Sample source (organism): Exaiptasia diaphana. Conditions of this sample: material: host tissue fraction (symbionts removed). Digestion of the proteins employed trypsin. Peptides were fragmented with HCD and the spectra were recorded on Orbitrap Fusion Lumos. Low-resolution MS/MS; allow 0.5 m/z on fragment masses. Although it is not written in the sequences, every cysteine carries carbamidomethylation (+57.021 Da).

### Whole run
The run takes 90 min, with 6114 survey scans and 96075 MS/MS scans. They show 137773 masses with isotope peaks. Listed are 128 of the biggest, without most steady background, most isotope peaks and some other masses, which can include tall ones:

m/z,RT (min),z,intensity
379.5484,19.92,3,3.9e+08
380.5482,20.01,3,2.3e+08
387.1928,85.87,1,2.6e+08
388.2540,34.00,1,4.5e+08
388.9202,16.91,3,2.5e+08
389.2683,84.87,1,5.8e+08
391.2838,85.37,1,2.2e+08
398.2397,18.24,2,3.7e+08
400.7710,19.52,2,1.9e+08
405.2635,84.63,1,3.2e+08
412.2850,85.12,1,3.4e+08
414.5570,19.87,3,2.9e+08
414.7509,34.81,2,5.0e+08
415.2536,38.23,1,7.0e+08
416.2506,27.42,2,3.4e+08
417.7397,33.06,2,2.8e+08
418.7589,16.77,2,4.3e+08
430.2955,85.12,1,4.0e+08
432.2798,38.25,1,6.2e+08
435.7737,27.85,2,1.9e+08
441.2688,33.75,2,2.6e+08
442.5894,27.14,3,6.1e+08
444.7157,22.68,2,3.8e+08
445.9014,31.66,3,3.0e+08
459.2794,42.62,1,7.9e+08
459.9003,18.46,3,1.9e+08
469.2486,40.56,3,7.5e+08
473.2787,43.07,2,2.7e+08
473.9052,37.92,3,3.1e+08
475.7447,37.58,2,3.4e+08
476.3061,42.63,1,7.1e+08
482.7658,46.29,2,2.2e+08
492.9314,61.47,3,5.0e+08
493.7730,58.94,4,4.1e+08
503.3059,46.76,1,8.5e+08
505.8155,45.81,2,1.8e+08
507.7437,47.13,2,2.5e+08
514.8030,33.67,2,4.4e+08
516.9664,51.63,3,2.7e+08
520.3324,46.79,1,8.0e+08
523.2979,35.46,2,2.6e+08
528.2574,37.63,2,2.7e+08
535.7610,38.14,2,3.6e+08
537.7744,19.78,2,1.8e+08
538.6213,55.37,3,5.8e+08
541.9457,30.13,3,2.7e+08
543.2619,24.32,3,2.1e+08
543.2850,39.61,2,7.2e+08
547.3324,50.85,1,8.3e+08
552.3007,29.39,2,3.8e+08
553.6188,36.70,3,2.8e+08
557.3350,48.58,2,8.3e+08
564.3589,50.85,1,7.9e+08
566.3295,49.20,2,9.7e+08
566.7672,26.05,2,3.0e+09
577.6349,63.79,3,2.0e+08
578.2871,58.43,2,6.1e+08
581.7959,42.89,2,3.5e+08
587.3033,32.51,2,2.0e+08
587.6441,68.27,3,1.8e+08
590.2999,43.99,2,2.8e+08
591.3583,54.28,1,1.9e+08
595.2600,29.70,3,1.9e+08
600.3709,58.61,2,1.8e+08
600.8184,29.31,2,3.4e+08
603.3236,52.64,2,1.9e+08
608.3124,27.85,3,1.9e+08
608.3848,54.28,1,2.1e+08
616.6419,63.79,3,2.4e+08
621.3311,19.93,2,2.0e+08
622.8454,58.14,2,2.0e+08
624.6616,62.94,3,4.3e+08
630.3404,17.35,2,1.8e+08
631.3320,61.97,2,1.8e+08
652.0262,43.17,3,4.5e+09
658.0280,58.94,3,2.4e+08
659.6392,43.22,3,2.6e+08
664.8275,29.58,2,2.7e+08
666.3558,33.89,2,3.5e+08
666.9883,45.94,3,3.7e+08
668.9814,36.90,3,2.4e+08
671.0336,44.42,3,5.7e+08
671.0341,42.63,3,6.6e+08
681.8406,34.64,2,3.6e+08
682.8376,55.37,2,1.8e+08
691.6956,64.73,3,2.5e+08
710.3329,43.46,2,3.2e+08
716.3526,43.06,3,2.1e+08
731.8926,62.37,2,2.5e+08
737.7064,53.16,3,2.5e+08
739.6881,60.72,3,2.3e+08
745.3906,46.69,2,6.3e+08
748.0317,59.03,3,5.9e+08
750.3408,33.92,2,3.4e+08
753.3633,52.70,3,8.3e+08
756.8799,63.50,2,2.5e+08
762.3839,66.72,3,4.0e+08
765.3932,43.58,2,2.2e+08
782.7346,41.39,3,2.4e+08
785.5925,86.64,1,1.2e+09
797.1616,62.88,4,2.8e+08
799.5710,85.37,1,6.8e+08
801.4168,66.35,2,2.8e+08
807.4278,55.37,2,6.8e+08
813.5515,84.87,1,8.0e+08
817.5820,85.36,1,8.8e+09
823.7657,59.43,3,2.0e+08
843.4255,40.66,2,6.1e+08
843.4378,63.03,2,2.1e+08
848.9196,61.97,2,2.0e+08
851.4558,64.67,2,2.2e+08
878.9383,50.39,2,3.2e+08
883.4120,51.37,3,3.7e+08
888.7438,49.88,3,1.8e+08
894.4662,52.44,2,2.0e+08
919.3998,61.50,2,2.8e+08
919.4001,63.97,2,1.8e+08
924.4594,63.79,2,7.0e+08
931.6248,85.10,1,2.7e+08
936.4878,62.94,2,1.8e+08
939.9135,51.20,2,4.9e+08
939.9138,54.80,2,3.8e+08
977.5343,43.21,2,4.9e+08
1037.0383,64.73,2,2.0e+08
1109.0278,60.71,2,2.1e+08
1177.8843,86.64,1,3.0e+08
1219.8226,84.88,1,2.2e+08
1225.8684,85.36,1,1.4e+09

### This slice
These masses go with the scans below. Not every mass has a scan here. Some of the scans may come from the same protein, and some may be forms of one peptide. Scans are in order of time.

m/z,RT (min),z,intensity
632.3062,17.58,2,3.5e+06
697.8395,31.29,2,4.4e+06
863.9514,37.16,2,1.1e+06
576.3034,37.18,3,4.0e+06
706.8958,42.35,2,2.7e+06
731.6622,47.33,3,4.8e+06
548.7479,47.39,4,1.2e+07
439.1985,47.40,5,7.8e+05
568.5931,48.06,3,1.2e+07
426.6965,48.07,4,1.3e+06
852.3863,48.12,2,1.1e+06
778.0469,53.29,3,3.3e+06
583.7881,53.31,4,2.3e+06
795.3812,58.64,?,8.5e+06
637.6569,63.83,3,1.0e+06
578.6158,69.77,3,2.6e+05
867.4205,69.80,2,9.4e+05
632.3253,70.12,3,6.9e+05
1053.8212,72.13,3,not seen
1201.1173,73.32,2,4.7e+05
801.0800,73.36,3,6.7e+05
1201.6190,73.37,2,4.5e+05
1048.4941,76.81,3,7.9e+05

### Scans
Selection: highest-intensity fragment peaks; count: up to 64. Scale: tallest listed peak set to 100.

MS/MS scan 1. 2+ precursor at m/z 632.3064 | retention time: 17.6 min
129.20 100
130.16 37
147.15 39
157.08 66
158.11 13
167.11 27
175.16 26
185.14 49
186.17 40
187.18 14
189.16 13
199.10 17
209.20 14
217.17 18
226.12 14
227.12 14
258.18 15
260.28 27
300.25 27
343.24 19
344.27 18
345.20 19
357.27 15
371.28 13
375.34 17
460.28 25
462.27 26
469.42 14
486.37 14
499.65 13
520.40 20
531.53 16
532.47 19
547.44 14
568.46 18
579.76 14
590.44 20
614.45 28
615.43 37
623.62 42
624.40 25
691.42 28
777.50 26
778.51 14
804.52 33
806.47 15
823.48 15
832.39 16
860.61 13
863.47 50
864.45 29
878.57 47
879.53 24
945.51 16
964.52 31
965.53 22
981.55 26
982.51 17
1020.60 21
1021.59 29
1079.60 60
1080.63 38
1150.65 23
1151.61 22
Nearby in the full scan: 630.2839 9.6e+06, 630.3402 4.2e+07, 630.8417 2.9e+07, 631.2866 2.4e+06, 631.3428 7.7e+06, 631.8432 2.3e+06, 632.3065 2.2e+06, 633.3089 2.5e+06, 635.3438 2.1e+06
Top hit: LADTGDTSQDIK
Confidence: almost certain, 99%
From: DOMON domain-containing protein (A0A913X7I2)
Fragment ions: 129.20 -> y_1-H2O, 157.08 -> a_2, 1079.60 -> y_10, 863.47 -> y_8, 185.14 -> b_2, 623.62 -> parent-H2O^2, 147.15 -> y_1, 1080.63 -> y_10 isotope, 964.52 -> y_9, 864.45 -> y_8 isotope, 691.42 -> y_6, 260.28 -> y_2, 167.11 -> b_2-H2O, 300.25 -> b_3, 1150.65 -> y_11, 965.53 -> y_9 isotope, 590.44 -> y_5, 375.34 -> y_3, 806.47 -> y_7, 357.27 -> y_3-H2O

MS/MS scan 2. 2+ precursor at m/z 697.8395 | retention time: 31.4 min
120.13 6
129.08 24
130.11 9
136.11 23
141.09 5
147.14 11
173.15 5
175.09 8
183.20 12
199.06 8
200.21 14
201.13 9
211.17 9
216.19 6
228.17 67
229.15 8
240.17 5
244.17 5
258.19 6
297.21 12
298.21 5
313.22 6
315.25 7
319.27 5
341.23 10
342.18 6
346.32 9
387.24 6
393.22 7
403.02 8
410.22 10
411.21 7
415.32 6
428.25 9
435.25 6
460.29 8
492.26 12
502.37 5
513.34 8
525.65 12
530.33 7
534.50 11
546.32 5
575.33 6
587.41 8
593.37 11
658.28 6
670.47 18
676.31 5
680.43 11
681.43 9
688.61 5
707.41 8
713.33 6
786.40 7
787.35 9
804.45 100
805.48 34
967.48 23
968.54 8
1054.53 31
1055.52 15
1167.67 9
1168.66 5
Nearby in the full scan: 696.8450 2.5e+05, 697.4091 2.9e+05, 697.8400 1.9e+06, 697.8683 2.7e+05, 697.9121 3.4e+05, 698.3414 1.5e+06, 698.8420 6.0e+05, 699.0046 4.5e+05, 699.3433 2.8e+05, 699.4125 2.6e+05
Top hit: LNISYPNTGCQK
Confidence: almost certain, 99%
From: 40S ribosomal protein S6 (A0A913XHB6)
Fragment ions: 804.45 -> y_7, 228.17 -> b_2, 805.48 -> y_7 isotope, 1054.53 -> y_9, 129.08 -> y_1-H2O, 136.11 -> Imm-Y, 967.48 -> y_8, 670.47 -> b_6-H2O, 1055.52 -> y_9 isotope, 200.21 -> a_2, 492.26 -> y_4, 593.37 -> y_5, 147.14 -> y_1, 410.22 -> b_4-H2O, 341.23 -> b_3, 211.17 -> b_2-NH3, 787.35 -> y_7-NH3, 428.25 -> b_4, 1167.67 -> y_10, 403.02 -> y_7^2, 707.41 -> y_6, 968.54 -> y_8 isotope, 786.40 -> y_7-H2O, 313.22 -> a_3, 258.19 -> y_2-NH3, 435.25 -> y_3, 1168.66 -> y_10 isotope

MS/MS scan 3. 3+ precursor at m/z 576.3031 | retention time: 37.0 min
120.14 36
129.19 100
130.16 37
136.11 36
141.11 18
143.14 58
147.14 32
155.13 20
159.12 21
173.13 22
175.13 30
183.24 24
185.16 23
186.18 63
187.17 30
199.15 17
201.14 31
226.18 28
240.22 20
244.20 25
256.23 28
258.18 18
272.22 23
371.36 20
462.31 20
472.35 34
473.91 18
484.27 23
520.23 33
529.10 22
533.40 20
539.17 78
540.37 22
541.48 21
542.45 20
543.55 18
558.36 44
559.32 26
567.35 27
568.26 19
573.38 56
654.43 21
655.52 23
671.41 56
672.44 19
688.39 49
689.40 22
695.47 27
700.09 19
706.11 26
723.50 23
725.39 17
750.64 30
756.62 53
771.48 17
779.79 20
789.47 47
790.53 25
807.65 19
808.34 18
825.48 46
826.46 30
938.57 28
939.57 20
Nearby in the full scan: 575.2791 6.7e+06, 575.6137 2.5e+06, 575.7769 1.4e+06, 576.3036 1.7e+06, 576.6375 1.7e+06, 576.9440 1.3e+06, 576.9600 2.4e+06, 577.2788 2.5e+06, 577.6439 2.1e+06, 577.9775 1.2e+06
Top hit: KGEQDIPGLTDTTVPR
Confidence: almost certain, 99%
From: 40S ribosomal protein S6 (A0A913XHB6)
Fragment ions: 186.18 -> b_2, 573.38 -> y_5, 671.41 -> b_6, 688.39 -> y_6, 789.47 -> y_7, 825.48 -> b_8, 558.36 -> b_5, 472.35 -> y_4, 520.23 -> b_10^2, 826.46 -> b_8 isotope, 175.13 -> y_1, 938.57 -> b_9, 790.53 -> y_7 isotope, 272.22 -> y_2, 529.10 -> y_10^2, 689.40 -> y_6 isotope, 371.36 -> y_3, 939.57 -> b_9 isotope, 672.44 -> b_6 isotope, 771.48 -> y_14^2 or y_7-H2O

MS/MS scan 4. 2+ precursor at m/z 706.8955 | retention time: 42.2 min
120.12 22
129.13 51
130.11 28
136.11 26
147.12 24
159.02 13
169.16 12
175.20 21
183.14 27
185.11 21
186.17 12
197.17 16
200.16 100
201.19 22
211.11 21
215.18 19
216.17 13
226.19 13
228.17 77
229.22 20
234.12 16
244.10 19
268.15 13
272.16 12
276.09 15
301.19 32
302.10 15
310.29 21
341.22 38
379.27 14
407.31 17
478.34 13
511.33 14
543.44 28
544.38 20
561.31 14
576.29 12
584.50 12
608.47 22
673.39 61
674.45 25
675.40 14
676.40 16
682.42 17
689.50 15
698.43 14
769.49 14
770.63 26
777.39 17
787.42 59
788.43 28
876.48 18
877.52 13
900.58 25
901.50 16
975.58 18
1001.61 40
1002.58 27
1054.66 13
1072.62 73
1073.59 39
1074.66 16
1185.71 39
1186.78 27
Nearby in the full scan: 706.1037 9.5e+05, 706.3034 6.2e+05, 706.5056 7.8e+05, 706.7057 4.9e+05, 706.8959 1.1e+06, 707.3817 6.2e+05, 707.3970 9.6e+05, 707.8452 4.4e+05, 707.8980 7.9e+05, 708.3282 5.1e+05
Top hit: NIIATLNPTAQTR
Confidence: almost certain, 99%
From: Glutaminyl-peptide cyclotransferase (A0A913YS92)
Fragment ions: 200.16 -> a_2, 228.17 -> b_2, 1072.62 -> y_10, 673.39 -> y_6, 787.42 -> y_7, 1001.61 -> y_9, 1073.59 -> y_10 isotope, 1185.71 -> y_11, 341.22 -> b_3, 788.43 -> y_7 isotope, 1002.58 -> y_9 isotope, 1186.78 -> y_11 isotope, 674.45 -> y_6 isotope, 900.58 -> y_8, 608.47 -> b_6-H2O, 211.11 -> b_2-NH3, 175.20 -> y_1, 901.50 -> y_8 isotope, 276.09 -> y_2, 576.29 -> y_5

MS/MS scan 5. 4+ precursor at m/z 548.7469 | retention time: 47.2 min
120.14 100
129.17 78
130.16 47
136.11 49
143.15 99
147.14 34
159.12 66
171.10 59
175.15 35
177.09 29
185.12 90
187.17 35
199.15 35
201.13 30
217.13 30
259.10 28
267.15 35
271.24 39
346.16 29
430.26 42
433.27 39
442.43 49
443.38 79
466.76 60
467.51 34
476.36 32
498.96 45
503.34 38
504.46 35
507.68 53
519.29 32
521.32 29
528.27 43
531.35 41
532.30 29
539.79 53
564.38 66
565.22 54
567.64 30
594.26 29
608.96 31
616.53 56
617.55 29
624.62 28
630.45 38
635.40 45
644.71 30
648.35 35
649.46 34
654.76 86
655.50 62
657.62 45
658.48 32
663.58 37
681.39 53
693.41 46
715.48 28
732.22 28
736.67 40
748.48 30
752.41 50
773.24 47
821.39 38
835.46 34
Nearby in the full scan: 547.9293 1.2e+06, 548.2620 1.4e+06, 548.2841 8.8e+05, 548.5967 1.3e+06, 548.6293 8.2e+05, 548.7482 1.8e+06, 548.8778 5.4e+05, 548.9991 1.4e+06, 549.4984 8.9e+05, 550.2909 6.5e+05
Top hit: DDDDRDFWIEHIKECAK
Confidence: almost certain, 99%
From: Spectrin beta chain (A0A913X4F3)
Fragment ions: 120.14 -> Imm-F, 564.38 -> y_9^2, 159.12 -> Imm-W, 507.68 -> y_8^2, 635.40 -> y_5, 657.62 -> y_10^2, 147.14 -> y_1, 748.48 -> y_6, 346.16 -> b_3, 732.22 -> b_6

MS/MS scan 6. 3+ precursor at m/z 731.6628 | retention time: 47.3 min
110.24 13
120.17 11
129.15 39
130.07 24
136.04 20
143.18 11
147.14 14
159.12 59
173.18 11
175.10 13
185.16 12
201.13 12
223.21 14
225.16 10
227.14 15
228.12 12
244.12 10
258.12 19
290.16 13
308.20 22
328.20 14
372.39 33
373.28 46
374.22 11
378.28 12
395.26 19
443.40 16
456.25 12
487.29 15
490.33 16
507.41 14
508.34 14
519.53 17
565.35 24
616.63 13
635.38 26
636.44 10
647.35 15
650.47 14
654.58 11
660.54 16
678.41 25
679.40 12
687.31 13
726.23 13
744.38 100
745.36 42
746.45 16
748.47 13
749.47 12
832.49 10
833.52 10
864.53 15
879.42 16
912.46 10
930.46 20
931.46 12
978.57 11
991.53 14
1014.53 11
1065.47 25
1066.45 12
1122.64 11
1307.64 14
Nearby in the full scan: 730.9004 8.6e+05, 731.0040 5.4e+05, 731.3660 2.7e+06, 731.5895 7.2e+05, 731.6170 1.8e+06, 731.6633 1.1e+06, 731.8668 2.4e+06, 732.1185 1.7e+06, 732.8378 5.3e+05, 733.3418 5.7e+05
Top hit: DDDDRDFWIEHIKECAK picked at isotope +1
Confidence: almost certain, 99%
From: Spectrin beta chain (A0A913X4F3)
Fragment ions: 159.12 -> Imm-W, 129.15 -> y_1-H2O, 635.38 -> y_5, 1065.47 -> b_8, 490.33 -> y_4-NH3, 879.42 -> b_7, 328.20 -> b_3-H2O, 1307.64 -> b_10, 507.41 -> y_4, 147.14 -> y_1, 748.47 -> y_6, 110.24 -> Imm-H, 616.63 -> y_14^3, 1066.45 -> b_8 isotope, 201.13 -> y_2-NH3, 378.28 -> y_3, 654.58 -> b_10^2, 1014.53 -> y_8, 120.17 -> Imm-F, 636.44 -> y_5 isotope

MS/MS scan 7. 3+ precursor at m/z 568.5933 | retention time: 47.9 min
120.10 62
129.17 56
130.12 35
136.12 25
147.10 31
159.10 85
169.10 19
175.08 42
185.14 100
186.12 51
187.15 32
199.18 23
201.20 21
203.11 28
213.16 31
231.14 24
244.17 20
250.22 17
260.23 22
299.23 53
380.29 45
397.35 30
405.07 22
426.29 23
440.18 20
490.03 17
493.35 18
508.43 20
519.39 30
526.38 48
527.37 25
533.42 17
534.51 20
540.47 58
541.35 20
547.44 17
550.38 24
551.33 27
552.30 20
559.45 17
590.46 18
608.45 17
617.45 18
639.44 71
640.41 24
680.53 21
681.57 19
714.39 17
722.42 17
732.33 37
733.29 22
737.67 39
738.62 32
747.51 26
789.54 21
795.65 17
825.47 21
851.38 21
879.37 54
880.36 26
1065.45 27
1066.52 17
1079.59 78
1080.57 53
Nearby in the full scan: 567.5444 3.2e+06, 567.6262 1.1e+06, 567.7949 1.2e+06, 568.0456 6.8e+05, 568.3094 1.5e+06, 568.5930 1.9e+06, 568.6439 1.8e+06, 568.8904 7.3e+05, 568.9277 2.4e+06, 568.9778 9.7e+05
Compared with scan 5, the neutral mass is about 488.20 Da lighter. Recurring here: scan 5's b_6 and y_1. Shifted by that mass: scan 5's y_6 to 260.23 (y_2 here).
Top hit: DDDDRDFWIEHIK
Confidence: almost certain, 99%
From: Spectrin beta chain (A0A913X4F3)
Fragment ions: 159.10 -> Imm-W, 639.44 -> y_5, 120.10 -> Imm-F, 129.17 -> y_1-H2O, 879.37 -> b_7, 526.38 -> y_4, 380.29 -> y_3-NH3, 737.67 -> y_11^2, 732.33 -> b_6, 147.10 -> y_1, 397.35 -> y_3, 203.11 -> a_2, 1065.45 -> b_8, 880.36 -> b_7 isotope, 231.14 -> b_2, 640.41 -> y_5 isotope, 199.18 -> y_3^2, 733.29 -> b_6 isotope, 260.23 -> y_2, 825.47 -> y_6, 440.18 -> b_7^2, 533.42 -> b_8^2, 1066.52 -> b_8 isotope

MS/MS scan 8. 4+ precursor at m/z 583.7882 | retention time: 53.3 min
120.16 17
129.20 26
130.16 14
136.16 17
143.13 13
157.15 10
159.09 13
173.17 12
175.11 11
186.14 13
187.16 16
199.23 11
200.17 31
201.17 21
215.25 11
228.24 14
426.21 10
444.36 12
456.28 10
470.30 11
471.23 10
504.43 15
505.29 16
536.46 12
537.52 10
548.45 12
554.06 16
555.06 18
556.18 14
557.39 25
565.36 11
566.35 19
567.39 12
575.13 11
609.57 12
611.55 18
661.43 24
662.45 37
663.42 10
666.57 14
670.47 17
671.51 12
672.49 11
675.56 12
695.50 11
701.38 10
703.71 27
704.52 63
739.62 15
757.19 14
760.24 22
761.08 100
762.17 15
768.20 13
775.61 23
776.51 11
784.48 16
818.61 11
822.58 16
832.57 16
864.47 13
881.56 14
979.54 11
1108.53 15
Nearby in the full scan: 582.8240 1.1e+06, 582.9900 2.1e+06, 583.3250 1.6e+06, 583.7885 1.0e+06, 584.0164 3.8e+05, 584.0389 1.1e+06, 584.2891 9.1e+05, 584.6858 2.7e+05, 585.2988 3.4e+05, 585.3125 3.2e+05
Top hit: KAEDILNAAGQLEDYNHFQR
Confidence: almost certain, 99%
From: Glutaminyl-peptide cyclotransferase (A0A913YS92)
Fragment ions: 200.17 -> b_2, 557.39 -> b_5, 555.06 -> y_8^2 or y_14^3, 611.55 -> y_9^2, 670.47 -> b_6, 136.16 -> Imm-Y, 120.16 -> Imm-F, 784.48 -> b_7, 739.62 -> y_12^2, 1108.53 -> y_8, 864.47 -> y_6, 444.36 -> b_4, 675.56 -> y_10^2, 175.11 -> y_1, 979.54 -> y_7, 426.21 -> b_4-H2O, 157.15 -> y_1-H2O, 701.38 -> y_5

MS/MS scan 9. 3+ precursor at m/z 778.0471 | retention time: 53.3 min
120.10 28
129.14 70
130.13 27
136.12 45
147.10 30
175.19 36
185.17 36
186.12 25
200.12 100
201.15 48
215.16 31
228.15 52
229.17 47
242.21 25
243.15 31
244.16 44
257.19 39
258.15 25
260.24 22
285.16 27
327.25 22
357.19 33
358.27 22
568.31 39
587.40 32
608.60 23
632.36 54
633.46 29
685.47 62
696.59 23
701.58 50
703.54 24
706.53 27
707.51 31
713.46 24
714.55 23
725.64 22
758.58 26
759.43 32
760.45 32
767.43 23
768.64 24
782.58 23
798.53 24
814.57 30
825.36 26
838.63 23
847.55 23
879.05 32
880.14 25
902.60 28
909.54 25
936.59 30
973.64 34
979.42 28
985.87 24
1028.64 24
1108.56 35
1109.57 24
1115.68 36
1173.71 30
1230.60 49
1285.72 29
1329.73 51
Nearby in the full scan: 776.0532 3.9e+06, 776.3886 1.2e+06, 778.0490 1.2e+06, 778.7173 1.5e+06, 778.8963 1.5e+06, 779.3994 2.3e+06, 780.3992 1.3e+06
The same neutral mass as scan 8, in a different charge state and at about the same time. The peaks in common include scan 8's b_2, y_1, y_5, y_7 and y_8.
Top hit: KAEDILNAAGQLEDYNHFQR
Confidence: highly likely, 90%
From: Glutaminyl-peptide cyclotransferase (A0A913YS92)
Fragment ions: 200.12 -> b_2, 701.58 -> y_5, 136.12 -> Imm-Y, 175.19 -> y_1, 1108.56 -> y_8, 587.40 -> y_4, 979.42 -> y_7, 120.10 -> Imm-F, 909.54 -> b_9-NH3, 1109.57 -> y_8 isotope, 767.43 -> b_7-NH3, 847.55 -> y_6-NH3

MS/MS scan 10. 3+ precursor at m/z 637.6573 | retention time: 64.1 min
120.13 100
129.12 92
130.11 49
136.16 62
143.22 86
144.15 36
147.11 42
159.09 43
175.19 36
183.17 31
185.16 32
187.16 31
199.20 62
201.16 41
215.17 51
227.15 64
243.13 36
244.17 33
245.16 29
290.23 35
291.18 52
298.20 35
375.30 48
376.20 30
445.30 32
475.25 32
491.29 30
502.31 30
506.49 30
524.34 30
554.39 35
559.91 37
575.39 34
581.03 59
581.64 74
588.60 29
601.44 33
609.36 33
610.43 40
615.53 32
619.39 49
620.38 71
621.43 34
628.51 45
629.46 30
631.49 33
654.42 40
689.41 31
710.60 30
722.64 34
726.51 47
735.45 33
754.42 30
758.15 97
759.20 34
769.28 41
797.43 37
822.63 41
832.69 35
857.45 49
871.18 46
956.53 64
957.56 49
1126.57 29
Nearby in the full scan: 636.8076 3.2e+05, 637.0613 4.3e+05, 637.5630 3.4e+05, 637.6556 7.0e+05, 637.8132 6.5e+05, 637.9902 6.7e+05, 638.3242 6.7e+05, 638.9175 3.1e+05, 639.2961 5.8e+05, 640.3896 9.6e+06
Top hit: GIPEAGFLDDVDKFM[+15.9949]LK
Confidence: almost certain, 99%
From: Prefoldin subunit 3 (A0A913Y2X0)
Fragment ions: 120.13 -> Imm-F, 758.15 -> y_13^2, 129.12 -> y_1-H2O, 143.22 -> a_2, 620.38 -> y_10^2, 871.18 -> y_15^2, 147.11 -> y_1, 822.63 -> y_14^2, 797.43 -> y_6, 554.39 -> y_4, 722.64 -> y_12^2, 615.53 -> b_12^2, 506.49 -> y_8^2, 1126.57 -> y_9

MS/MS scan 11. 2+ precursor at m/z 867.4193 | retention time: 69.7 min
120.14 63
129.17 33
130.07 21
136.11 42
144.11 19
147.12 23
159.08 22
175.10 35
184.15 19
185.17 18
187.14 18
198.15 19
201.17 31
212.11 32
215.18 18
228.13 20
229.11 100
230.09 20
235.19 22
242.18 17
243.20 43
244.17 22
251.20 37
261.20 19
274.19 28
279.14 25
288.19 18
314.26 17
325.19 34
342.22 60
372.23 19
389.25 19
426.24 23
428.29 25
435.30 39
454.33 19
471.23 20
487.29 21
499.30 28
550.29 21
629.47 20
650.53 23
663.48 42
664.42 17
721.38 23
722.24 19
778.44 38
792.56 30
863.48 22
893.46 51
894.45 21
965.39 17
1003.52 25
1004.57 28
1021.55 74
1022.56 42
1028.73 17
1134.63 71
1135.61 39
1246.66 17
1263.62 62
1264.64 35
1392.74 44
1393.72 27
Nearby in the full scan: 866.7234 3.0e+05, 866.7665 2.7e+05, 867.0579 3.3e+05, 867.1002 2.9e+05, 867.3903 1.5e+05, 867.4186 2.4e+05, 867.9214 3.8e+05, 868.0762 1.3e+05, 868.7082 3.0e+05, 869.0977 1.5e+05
Top hit: NNLEELQDDLDFLR
Confidence: almost certain, 99%
From: Prefoldin subunit 3 (A0A913Y2X0)
Fragment ions: 229.11 -> b_2, 1021.55 -> y_8, 1134.63 -> y_9, 120.14 -> Imm-F, 1263.62 -> y_10, 342.22 -> b_3, 893.46 -> y_7, 1392.74 -> y_11, 1022.56 -> y_8 isotope, 663.48 -> y_5, 435.30 -> y_3, 1135.61 -> y_9 isotope, 778.44 -> y_6, 175.10 -> y_1, 1264.64 -> y_10 isotope, 325.19 -> b_3-NH3, 212.11 -> b_2-NH3, 201.17 -> a_2, 1004.57 -> y_8-NH3, 1393.72 -> y_11 isotope, 1003.52 -> y_8-H2O, 550.29 -> y_4, 894.45 -> y_7 isotope, 471.23 -> b_4, 454.33 -> b_4-NH3, 288.19 -> y_2, 664.42 -> y_5 isotope, 314.26 -> a_3, 1246.66 -> y_10-NH3

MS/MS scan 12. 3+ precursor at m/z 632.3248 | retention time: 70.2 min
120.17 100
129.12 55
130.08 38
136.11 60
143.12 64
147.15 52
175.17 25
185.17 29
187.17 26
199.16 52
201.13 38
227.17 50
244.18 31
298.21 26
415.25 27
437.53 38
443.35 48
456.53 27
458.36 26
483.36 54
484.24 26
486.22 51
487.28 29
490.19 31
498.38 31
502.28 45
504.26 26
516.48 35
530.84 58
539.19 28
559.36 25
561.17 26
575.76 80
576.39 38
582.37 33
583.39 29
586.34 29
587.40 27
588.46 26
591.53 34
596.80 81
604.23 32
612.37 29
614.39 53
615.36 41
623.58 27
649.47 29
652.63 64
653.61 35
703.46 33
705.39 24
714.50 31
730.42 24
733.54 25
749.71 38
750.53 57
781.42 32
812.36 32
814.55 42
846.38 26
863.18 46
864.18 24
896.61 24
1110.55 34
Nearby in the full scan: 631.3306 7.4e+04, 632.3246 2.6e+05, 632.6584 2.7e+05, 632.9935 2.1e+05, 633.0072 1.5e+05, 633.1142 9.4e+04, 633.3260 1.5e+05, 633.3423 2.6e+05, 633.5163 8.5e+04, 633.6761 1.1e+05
Compared with scan 10, the neutral mass is about 16.00 Da lighter. The peaks in common include that scan's y_1. Shifted by that mass, divided by the ion's charge: scan 10's y_6 to 781.42, y_8^2 to 498.38, y_9 to 1110.55, y_10^2 to 612.37, y_12^2 to 714.50.
Top hit: GIPEAGFLDDVDKFMLK
Confidence: almost certain, 99%
From: Prefoldin subunit 3 (A0A913Y2X0)
Fragment ions: 120.17 -> Imm-F, 575.76 -> y_15^3, 143.12 -> a_2, 129.12 -> y_1-H2O, 147.15 -> y_1, 863.18 -> y_15^2, 814.55 -> y_14^2, 749.71 -> y_13^2, 1110.55 -> y_9, 781.42 -> y_6, 498.38 -> y_8^2, 714.50 -> y_12^2, 612.37 -> y_10^2, 649.47 -> y_5-NH3, 705.39 -> y_12-H2O^2

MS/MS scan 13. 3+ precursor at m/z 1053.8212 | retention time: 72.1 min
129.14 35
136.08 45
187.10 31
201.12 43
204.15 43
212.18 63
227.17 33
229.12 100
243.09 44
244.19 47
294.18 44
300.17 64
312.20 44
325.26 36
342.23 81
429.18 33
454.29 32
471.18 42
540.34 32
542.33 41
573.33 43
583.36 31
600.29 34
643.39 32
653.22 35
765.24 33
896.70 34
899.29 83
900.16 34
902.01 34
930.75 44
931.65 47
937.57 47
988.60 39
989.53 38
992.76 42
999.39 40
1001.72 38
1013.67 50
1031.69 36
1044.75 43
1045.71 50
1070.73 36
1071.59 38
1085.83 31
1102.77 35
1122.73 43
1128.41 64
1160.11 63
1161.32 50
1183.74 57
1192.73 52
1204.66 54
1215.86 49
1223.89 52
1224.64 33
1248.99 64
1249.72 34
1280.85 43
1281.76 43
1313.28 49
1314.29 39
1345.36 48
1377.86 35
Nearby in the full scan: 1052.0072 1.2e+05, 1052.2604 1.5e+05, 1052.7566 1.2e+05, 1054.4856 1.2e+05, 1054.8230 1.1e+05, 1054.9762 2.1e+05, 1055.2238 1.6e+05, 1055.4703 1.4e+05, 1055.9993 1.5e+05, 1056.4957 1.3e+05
Relative to scan 11, this peptide measures about 1425.62 Da heavier. Recurring here: that scan's b_2, b_3 and b_4.
Top hit: NNLEELQDDLDFLRDQYTTTEVNM[+15.9949]AR
Confidence: highly likely, 90%
From: Prefoldin subunit 3 (A0A913Y2X0)
Fragment ions: 229.12 -> b_2, 342.23 -> b_3, 1160.11 -> y_19^2, 1345.36 -> y_22^2, 937.57 -> y_8, 136.08 -> Imm-Y, 201.12 -> a_2, 1280.85 -> y_21^2, 471.18 -> b_4, 988.60 -> y_16^2, 1071.59 -> b_9, 1102.77 -> y_18^2, 600.29 -> b_5

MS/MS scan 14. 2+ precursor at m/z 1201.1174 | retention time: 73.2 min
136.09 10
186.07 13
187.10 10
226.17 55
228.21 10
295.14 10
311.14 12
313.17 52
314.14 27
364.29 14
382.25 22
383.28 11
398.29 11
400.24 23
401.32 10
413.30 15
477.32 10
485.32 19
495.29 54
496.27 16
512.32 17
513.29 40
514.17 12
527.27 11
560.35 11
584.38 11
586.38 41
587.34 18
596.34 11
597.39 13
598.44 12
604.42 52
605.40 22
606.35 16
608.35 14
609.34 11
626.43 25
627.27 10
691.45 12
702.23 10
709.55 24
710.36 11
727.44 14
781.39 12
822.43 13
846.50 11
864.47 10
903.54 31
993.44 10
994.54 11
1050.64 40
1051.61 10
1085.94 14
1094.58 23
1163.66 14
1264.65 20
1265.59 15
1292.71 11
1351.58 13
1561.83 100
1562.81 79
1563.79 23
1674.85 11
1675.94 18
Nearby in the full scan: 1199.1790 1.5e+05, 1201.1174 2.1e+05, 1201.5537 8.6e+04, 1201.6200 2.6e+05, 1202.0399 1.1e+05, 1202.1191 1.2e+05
Top hit: TLPQSSIIPLSGLTEYDTFYR
Confidence: almost certain, 99%
From: Glutaminyl-peptide cyclotransferase (A0A913YS92)
Fragment ions: 1561.83 -> y_13, 1562.81 -> y_13 isotope, 586.38 -> y_4, 1050.64 -> b_10, 709.55 -> b_7-H2O, 1094.58 -> y_8, 1264.65 -> y_10, 485.32 -> y_3, 587.34 -> y_4 isotope, 1265.59 -> y_10 isotope, 727.44 -> b_7, 1351.58 -> y_11, 597.39 -> b_6-NH3, 781.39 -> y_13^2, 846.50 -> y_6-H2O, 596.34 -> b_6-H2O, 527.27 -> b_5, 1674.85 -> y_14, 993.44 -> y_7, 136.09 -> Imm-Y, 1051.61 -> b_10 isotope, 864.47 -> y_6

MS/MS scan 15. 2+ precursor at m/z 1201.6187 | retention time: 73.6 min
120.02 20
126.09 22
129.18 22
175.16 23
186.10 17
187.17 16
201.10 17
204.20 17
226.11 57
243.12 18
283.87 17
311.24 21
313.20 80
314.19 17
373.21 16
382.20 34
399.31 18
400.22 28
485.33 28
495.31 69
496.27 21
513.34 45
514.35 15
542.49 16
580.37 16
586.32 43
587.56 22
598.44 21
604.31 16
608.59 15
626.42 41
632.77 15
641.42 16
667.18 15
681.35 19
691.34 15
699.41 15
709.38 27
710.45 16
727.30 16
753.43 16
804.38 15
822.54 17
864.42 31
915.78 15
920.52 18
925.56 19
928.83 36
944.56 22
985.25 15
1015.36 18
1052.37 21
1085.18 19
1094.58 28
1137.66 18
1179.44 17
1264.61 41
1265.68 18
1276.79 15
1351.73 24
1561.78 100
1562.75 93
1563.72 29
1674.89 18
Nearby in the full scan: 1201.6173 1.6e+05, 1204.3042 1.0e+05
Top hit: TLPQSSIIPLSGLTEYDTFYR picked at isotope +1
Confidence: highly likely, 90%
From: Glutaminyl-peptide cyclotransferase (A0A913YS92)
Fragment ions: 1561.78 -> y_13, 1562.75 -> y_13 isotope, 586.32 -> y_4, 1264.61 -> y_10, 864.42 -> y_6, 1094.58 -> y_8, 485.33 -> y_3, 709.38 -> b_7-H2O, 1351.73 -> y_11, 175.16 -> y_1, 120.02 -> Imm-F, 1085.18 -> y_19-H2O^2, 1674.89 -> y_14, 1265.68 -> y_10 isotope, 920.52 -> b_9-NH3, 1137.66 -> b_11, 822.54 -> b_8-H2O, 727.30 -> b_7, 699.41 -> a_7, 632.77 -> y_10^2

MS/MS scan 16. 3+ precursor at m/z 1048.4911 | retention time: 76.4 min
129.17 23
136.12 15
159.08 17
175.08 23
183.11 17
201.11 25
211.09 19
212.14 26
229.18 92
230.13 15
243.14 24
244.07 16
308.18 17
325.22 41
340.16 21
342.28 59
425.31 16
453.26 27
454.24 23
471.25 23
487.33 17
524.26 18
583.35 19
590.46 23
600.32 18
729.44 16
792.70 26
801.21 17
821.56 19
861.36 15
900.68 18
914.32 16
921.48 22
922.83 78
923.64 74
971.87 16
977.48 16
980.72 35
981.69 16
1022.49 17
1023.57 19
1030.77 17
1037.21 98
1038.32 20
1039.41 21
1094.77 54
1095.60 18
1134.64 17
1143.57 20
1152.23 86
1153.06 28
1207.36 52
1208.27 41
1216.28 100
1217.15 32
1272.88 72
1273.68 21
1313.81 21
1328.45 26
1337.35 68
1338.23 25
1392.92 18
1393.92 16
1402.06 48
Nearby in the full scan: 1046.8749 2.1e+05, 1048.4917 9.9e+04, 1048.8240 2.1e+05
Compared with scan 13, the neutral mass is about 15.99 Da lighter. Recurring here: that scan's b_2, b_3, b_4 and b_5. Shifted by that mass, divided by the ion's charge: scan 13's y_8 to 921.48, y_16^2 to 980.72, y_18^2 to 1094.77, y_19^2 to 1152.23, y_21^2 to 1272.88.
Top hit: NNLEELQDDLDFLRDQYTTTEVNMAR
Confidence: almost certain, 99%
From: Prefoldin subunit 3 (A0A913Y2X0)
Fragment ions: 1216.28 -> y_20^2, 1037.21 -> y_17^2, 229.18 -> b_2, 1152.23 -> y_19^2, 922.83 -> y_15^2, 1272.88 -> y_21^2, 1337.35 -> y_22^2, 342.28 -> b_3, 1094.77 -> y_18^2, 1402.06 -> y_23^2, 325.22 -> b_3-NH3, 980.72 -> y_16^2, 453.26 -> b_4-H2O, 212.14 -> b_2-NH3, 201.11 -> a_2, 471.25 -> b_4, 175.08 -> y_1, 590.46 -> y_5, 921.48 -> y_8, 1313.81 -> y_11, 583.35 -> b_5-NH3, 211.09 -> b_2-H2O, 600.32 -> b_5, 1392.92 -> y_23-H2O^2, 1022.49 -> y_9, 136.12 -> Imm-Y

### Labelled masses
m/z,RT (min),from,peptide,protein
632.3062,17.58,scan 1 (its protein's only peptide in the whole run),LADTGDTSQDIK,DOMON domain-containing protein (A0A913X7I2) (rests on one peptide)
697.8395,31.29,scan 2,LNISYPNTGCQK,40S ribosomal protein S6 (A0A913XHB6)
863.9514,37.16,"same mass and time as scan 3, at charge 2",KGEQDIPGLTDTTVPR,40S ribosomal protein S6 (A0A913XHB6)
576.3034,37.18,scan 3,KGEQDIPGLTDTTVPR,40S ribosomal protein S6 (A0A913XHB6)
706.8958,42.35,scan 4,NIIATLNPTAQTR,Glutaminyl-peptide cyclotransferase (A0A913YS92)
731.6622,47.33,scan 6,DDDDRDFWIEHIKECAK picked at isotope +1,Spectrin beta chain (A0A913X4F3)
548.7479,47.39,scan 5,DDDDRDFWIEHIKECAK,Spectrin beta chain (A0A913X4F3)
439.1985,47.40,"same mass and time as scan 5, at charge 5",DDDDRDFWIEHIKECAK,Spectrin beta chain (A0A913X4F3)
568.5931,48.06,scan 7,DDDDRDFWIEHIK,Spectrin beta chain (A0A913X4F3)
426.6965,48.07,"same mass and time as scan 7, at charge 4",DDDDRDFWIEHIK,Spectrin beta chain (A0A913X4F3)
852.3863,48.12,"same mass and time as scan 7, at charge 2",DDDDRDFWIEHIK,Spectrin beta chain (A0A913X4F3)
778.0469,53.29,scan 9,KAEDILNAAGQLEDYNHFQR,Glutaminyl-peptide cyclotransferase (A0A913YS92)
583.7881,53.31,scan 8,KAEDILNAAGQLEDYNHFQR,Glutaminyl-peptide cyclotransferase (A0A913YS92)
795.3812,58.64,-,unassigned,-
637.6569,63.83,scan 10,GIPEAGFLDDVDKFM[+15.9949]LK,Prefoldin subunit 3 (A0A913Y2X0)
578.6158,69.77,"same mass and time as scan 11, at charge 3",NNLEELQDDLDFLR,Prefoldin subunit 3 (A0A913Y2X0)
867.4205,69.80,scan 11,NNLEELQDDLDFLR,Prefoldin subunit 3 (A0A913Y2X0)
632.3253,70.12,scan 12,GIPEAGFLDDVDKFMLK,Prefoldin subunit 3 (A0A913Y2X0)
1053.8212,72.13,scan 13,NNLEELQDDLDFLRDQYTTTEVNM[+15.9949]AR,Prefoldin subunit 3 (A0A913Y2X0)
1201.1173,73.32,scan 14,TLPQSSIIPLSGLTEYDTFYR,Glutaminyl-peptide cyclotransferase (A0A913YS92)
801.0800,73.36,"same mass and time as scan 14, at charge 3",TLPQSSIIPLSGLTEYDTFYR,Glutaminyl-peptide cyclotransferase (A0A913YS92)
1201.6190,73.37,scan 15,TLPQSSIIPLSGLTEYDTFYR picked at isotope +1,Glutaminyl-peptide cyclotransferase (A0A913YS92)
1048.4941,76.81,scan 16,NNLEELQDDLDFLRDQYTTTEVNMAR,Prefoldin subunit 3 (A0A913Y2X0)

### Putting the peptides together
- Scans 2 and 3: 2 peptides of 40S ribosomal protein S6 (A0A913XHB6). These scans cover residues 3-14 and 116-131 of its 245 residues.
- Scans 4, 8, 9, 14 and 15: 3 peptides of Glutaminyl-peptide cyclotransferase (A0A913YS92). These scans cover residues 33-53, 107-119 and 259-278 of its 349 residues.
- Scans 5, 6 and 7: 2 peptides of Spectrin beta chain (A0A913X4F3). These scans cover residues 2305-2321 of its 2353 residues.
- Scans 10, 11, 12, 13 and 16: 3 peptides of Prefoldin subunit 3 (A0A913Y2X0). These scans cover residues 30-46 and 158-183 of its 199 residues.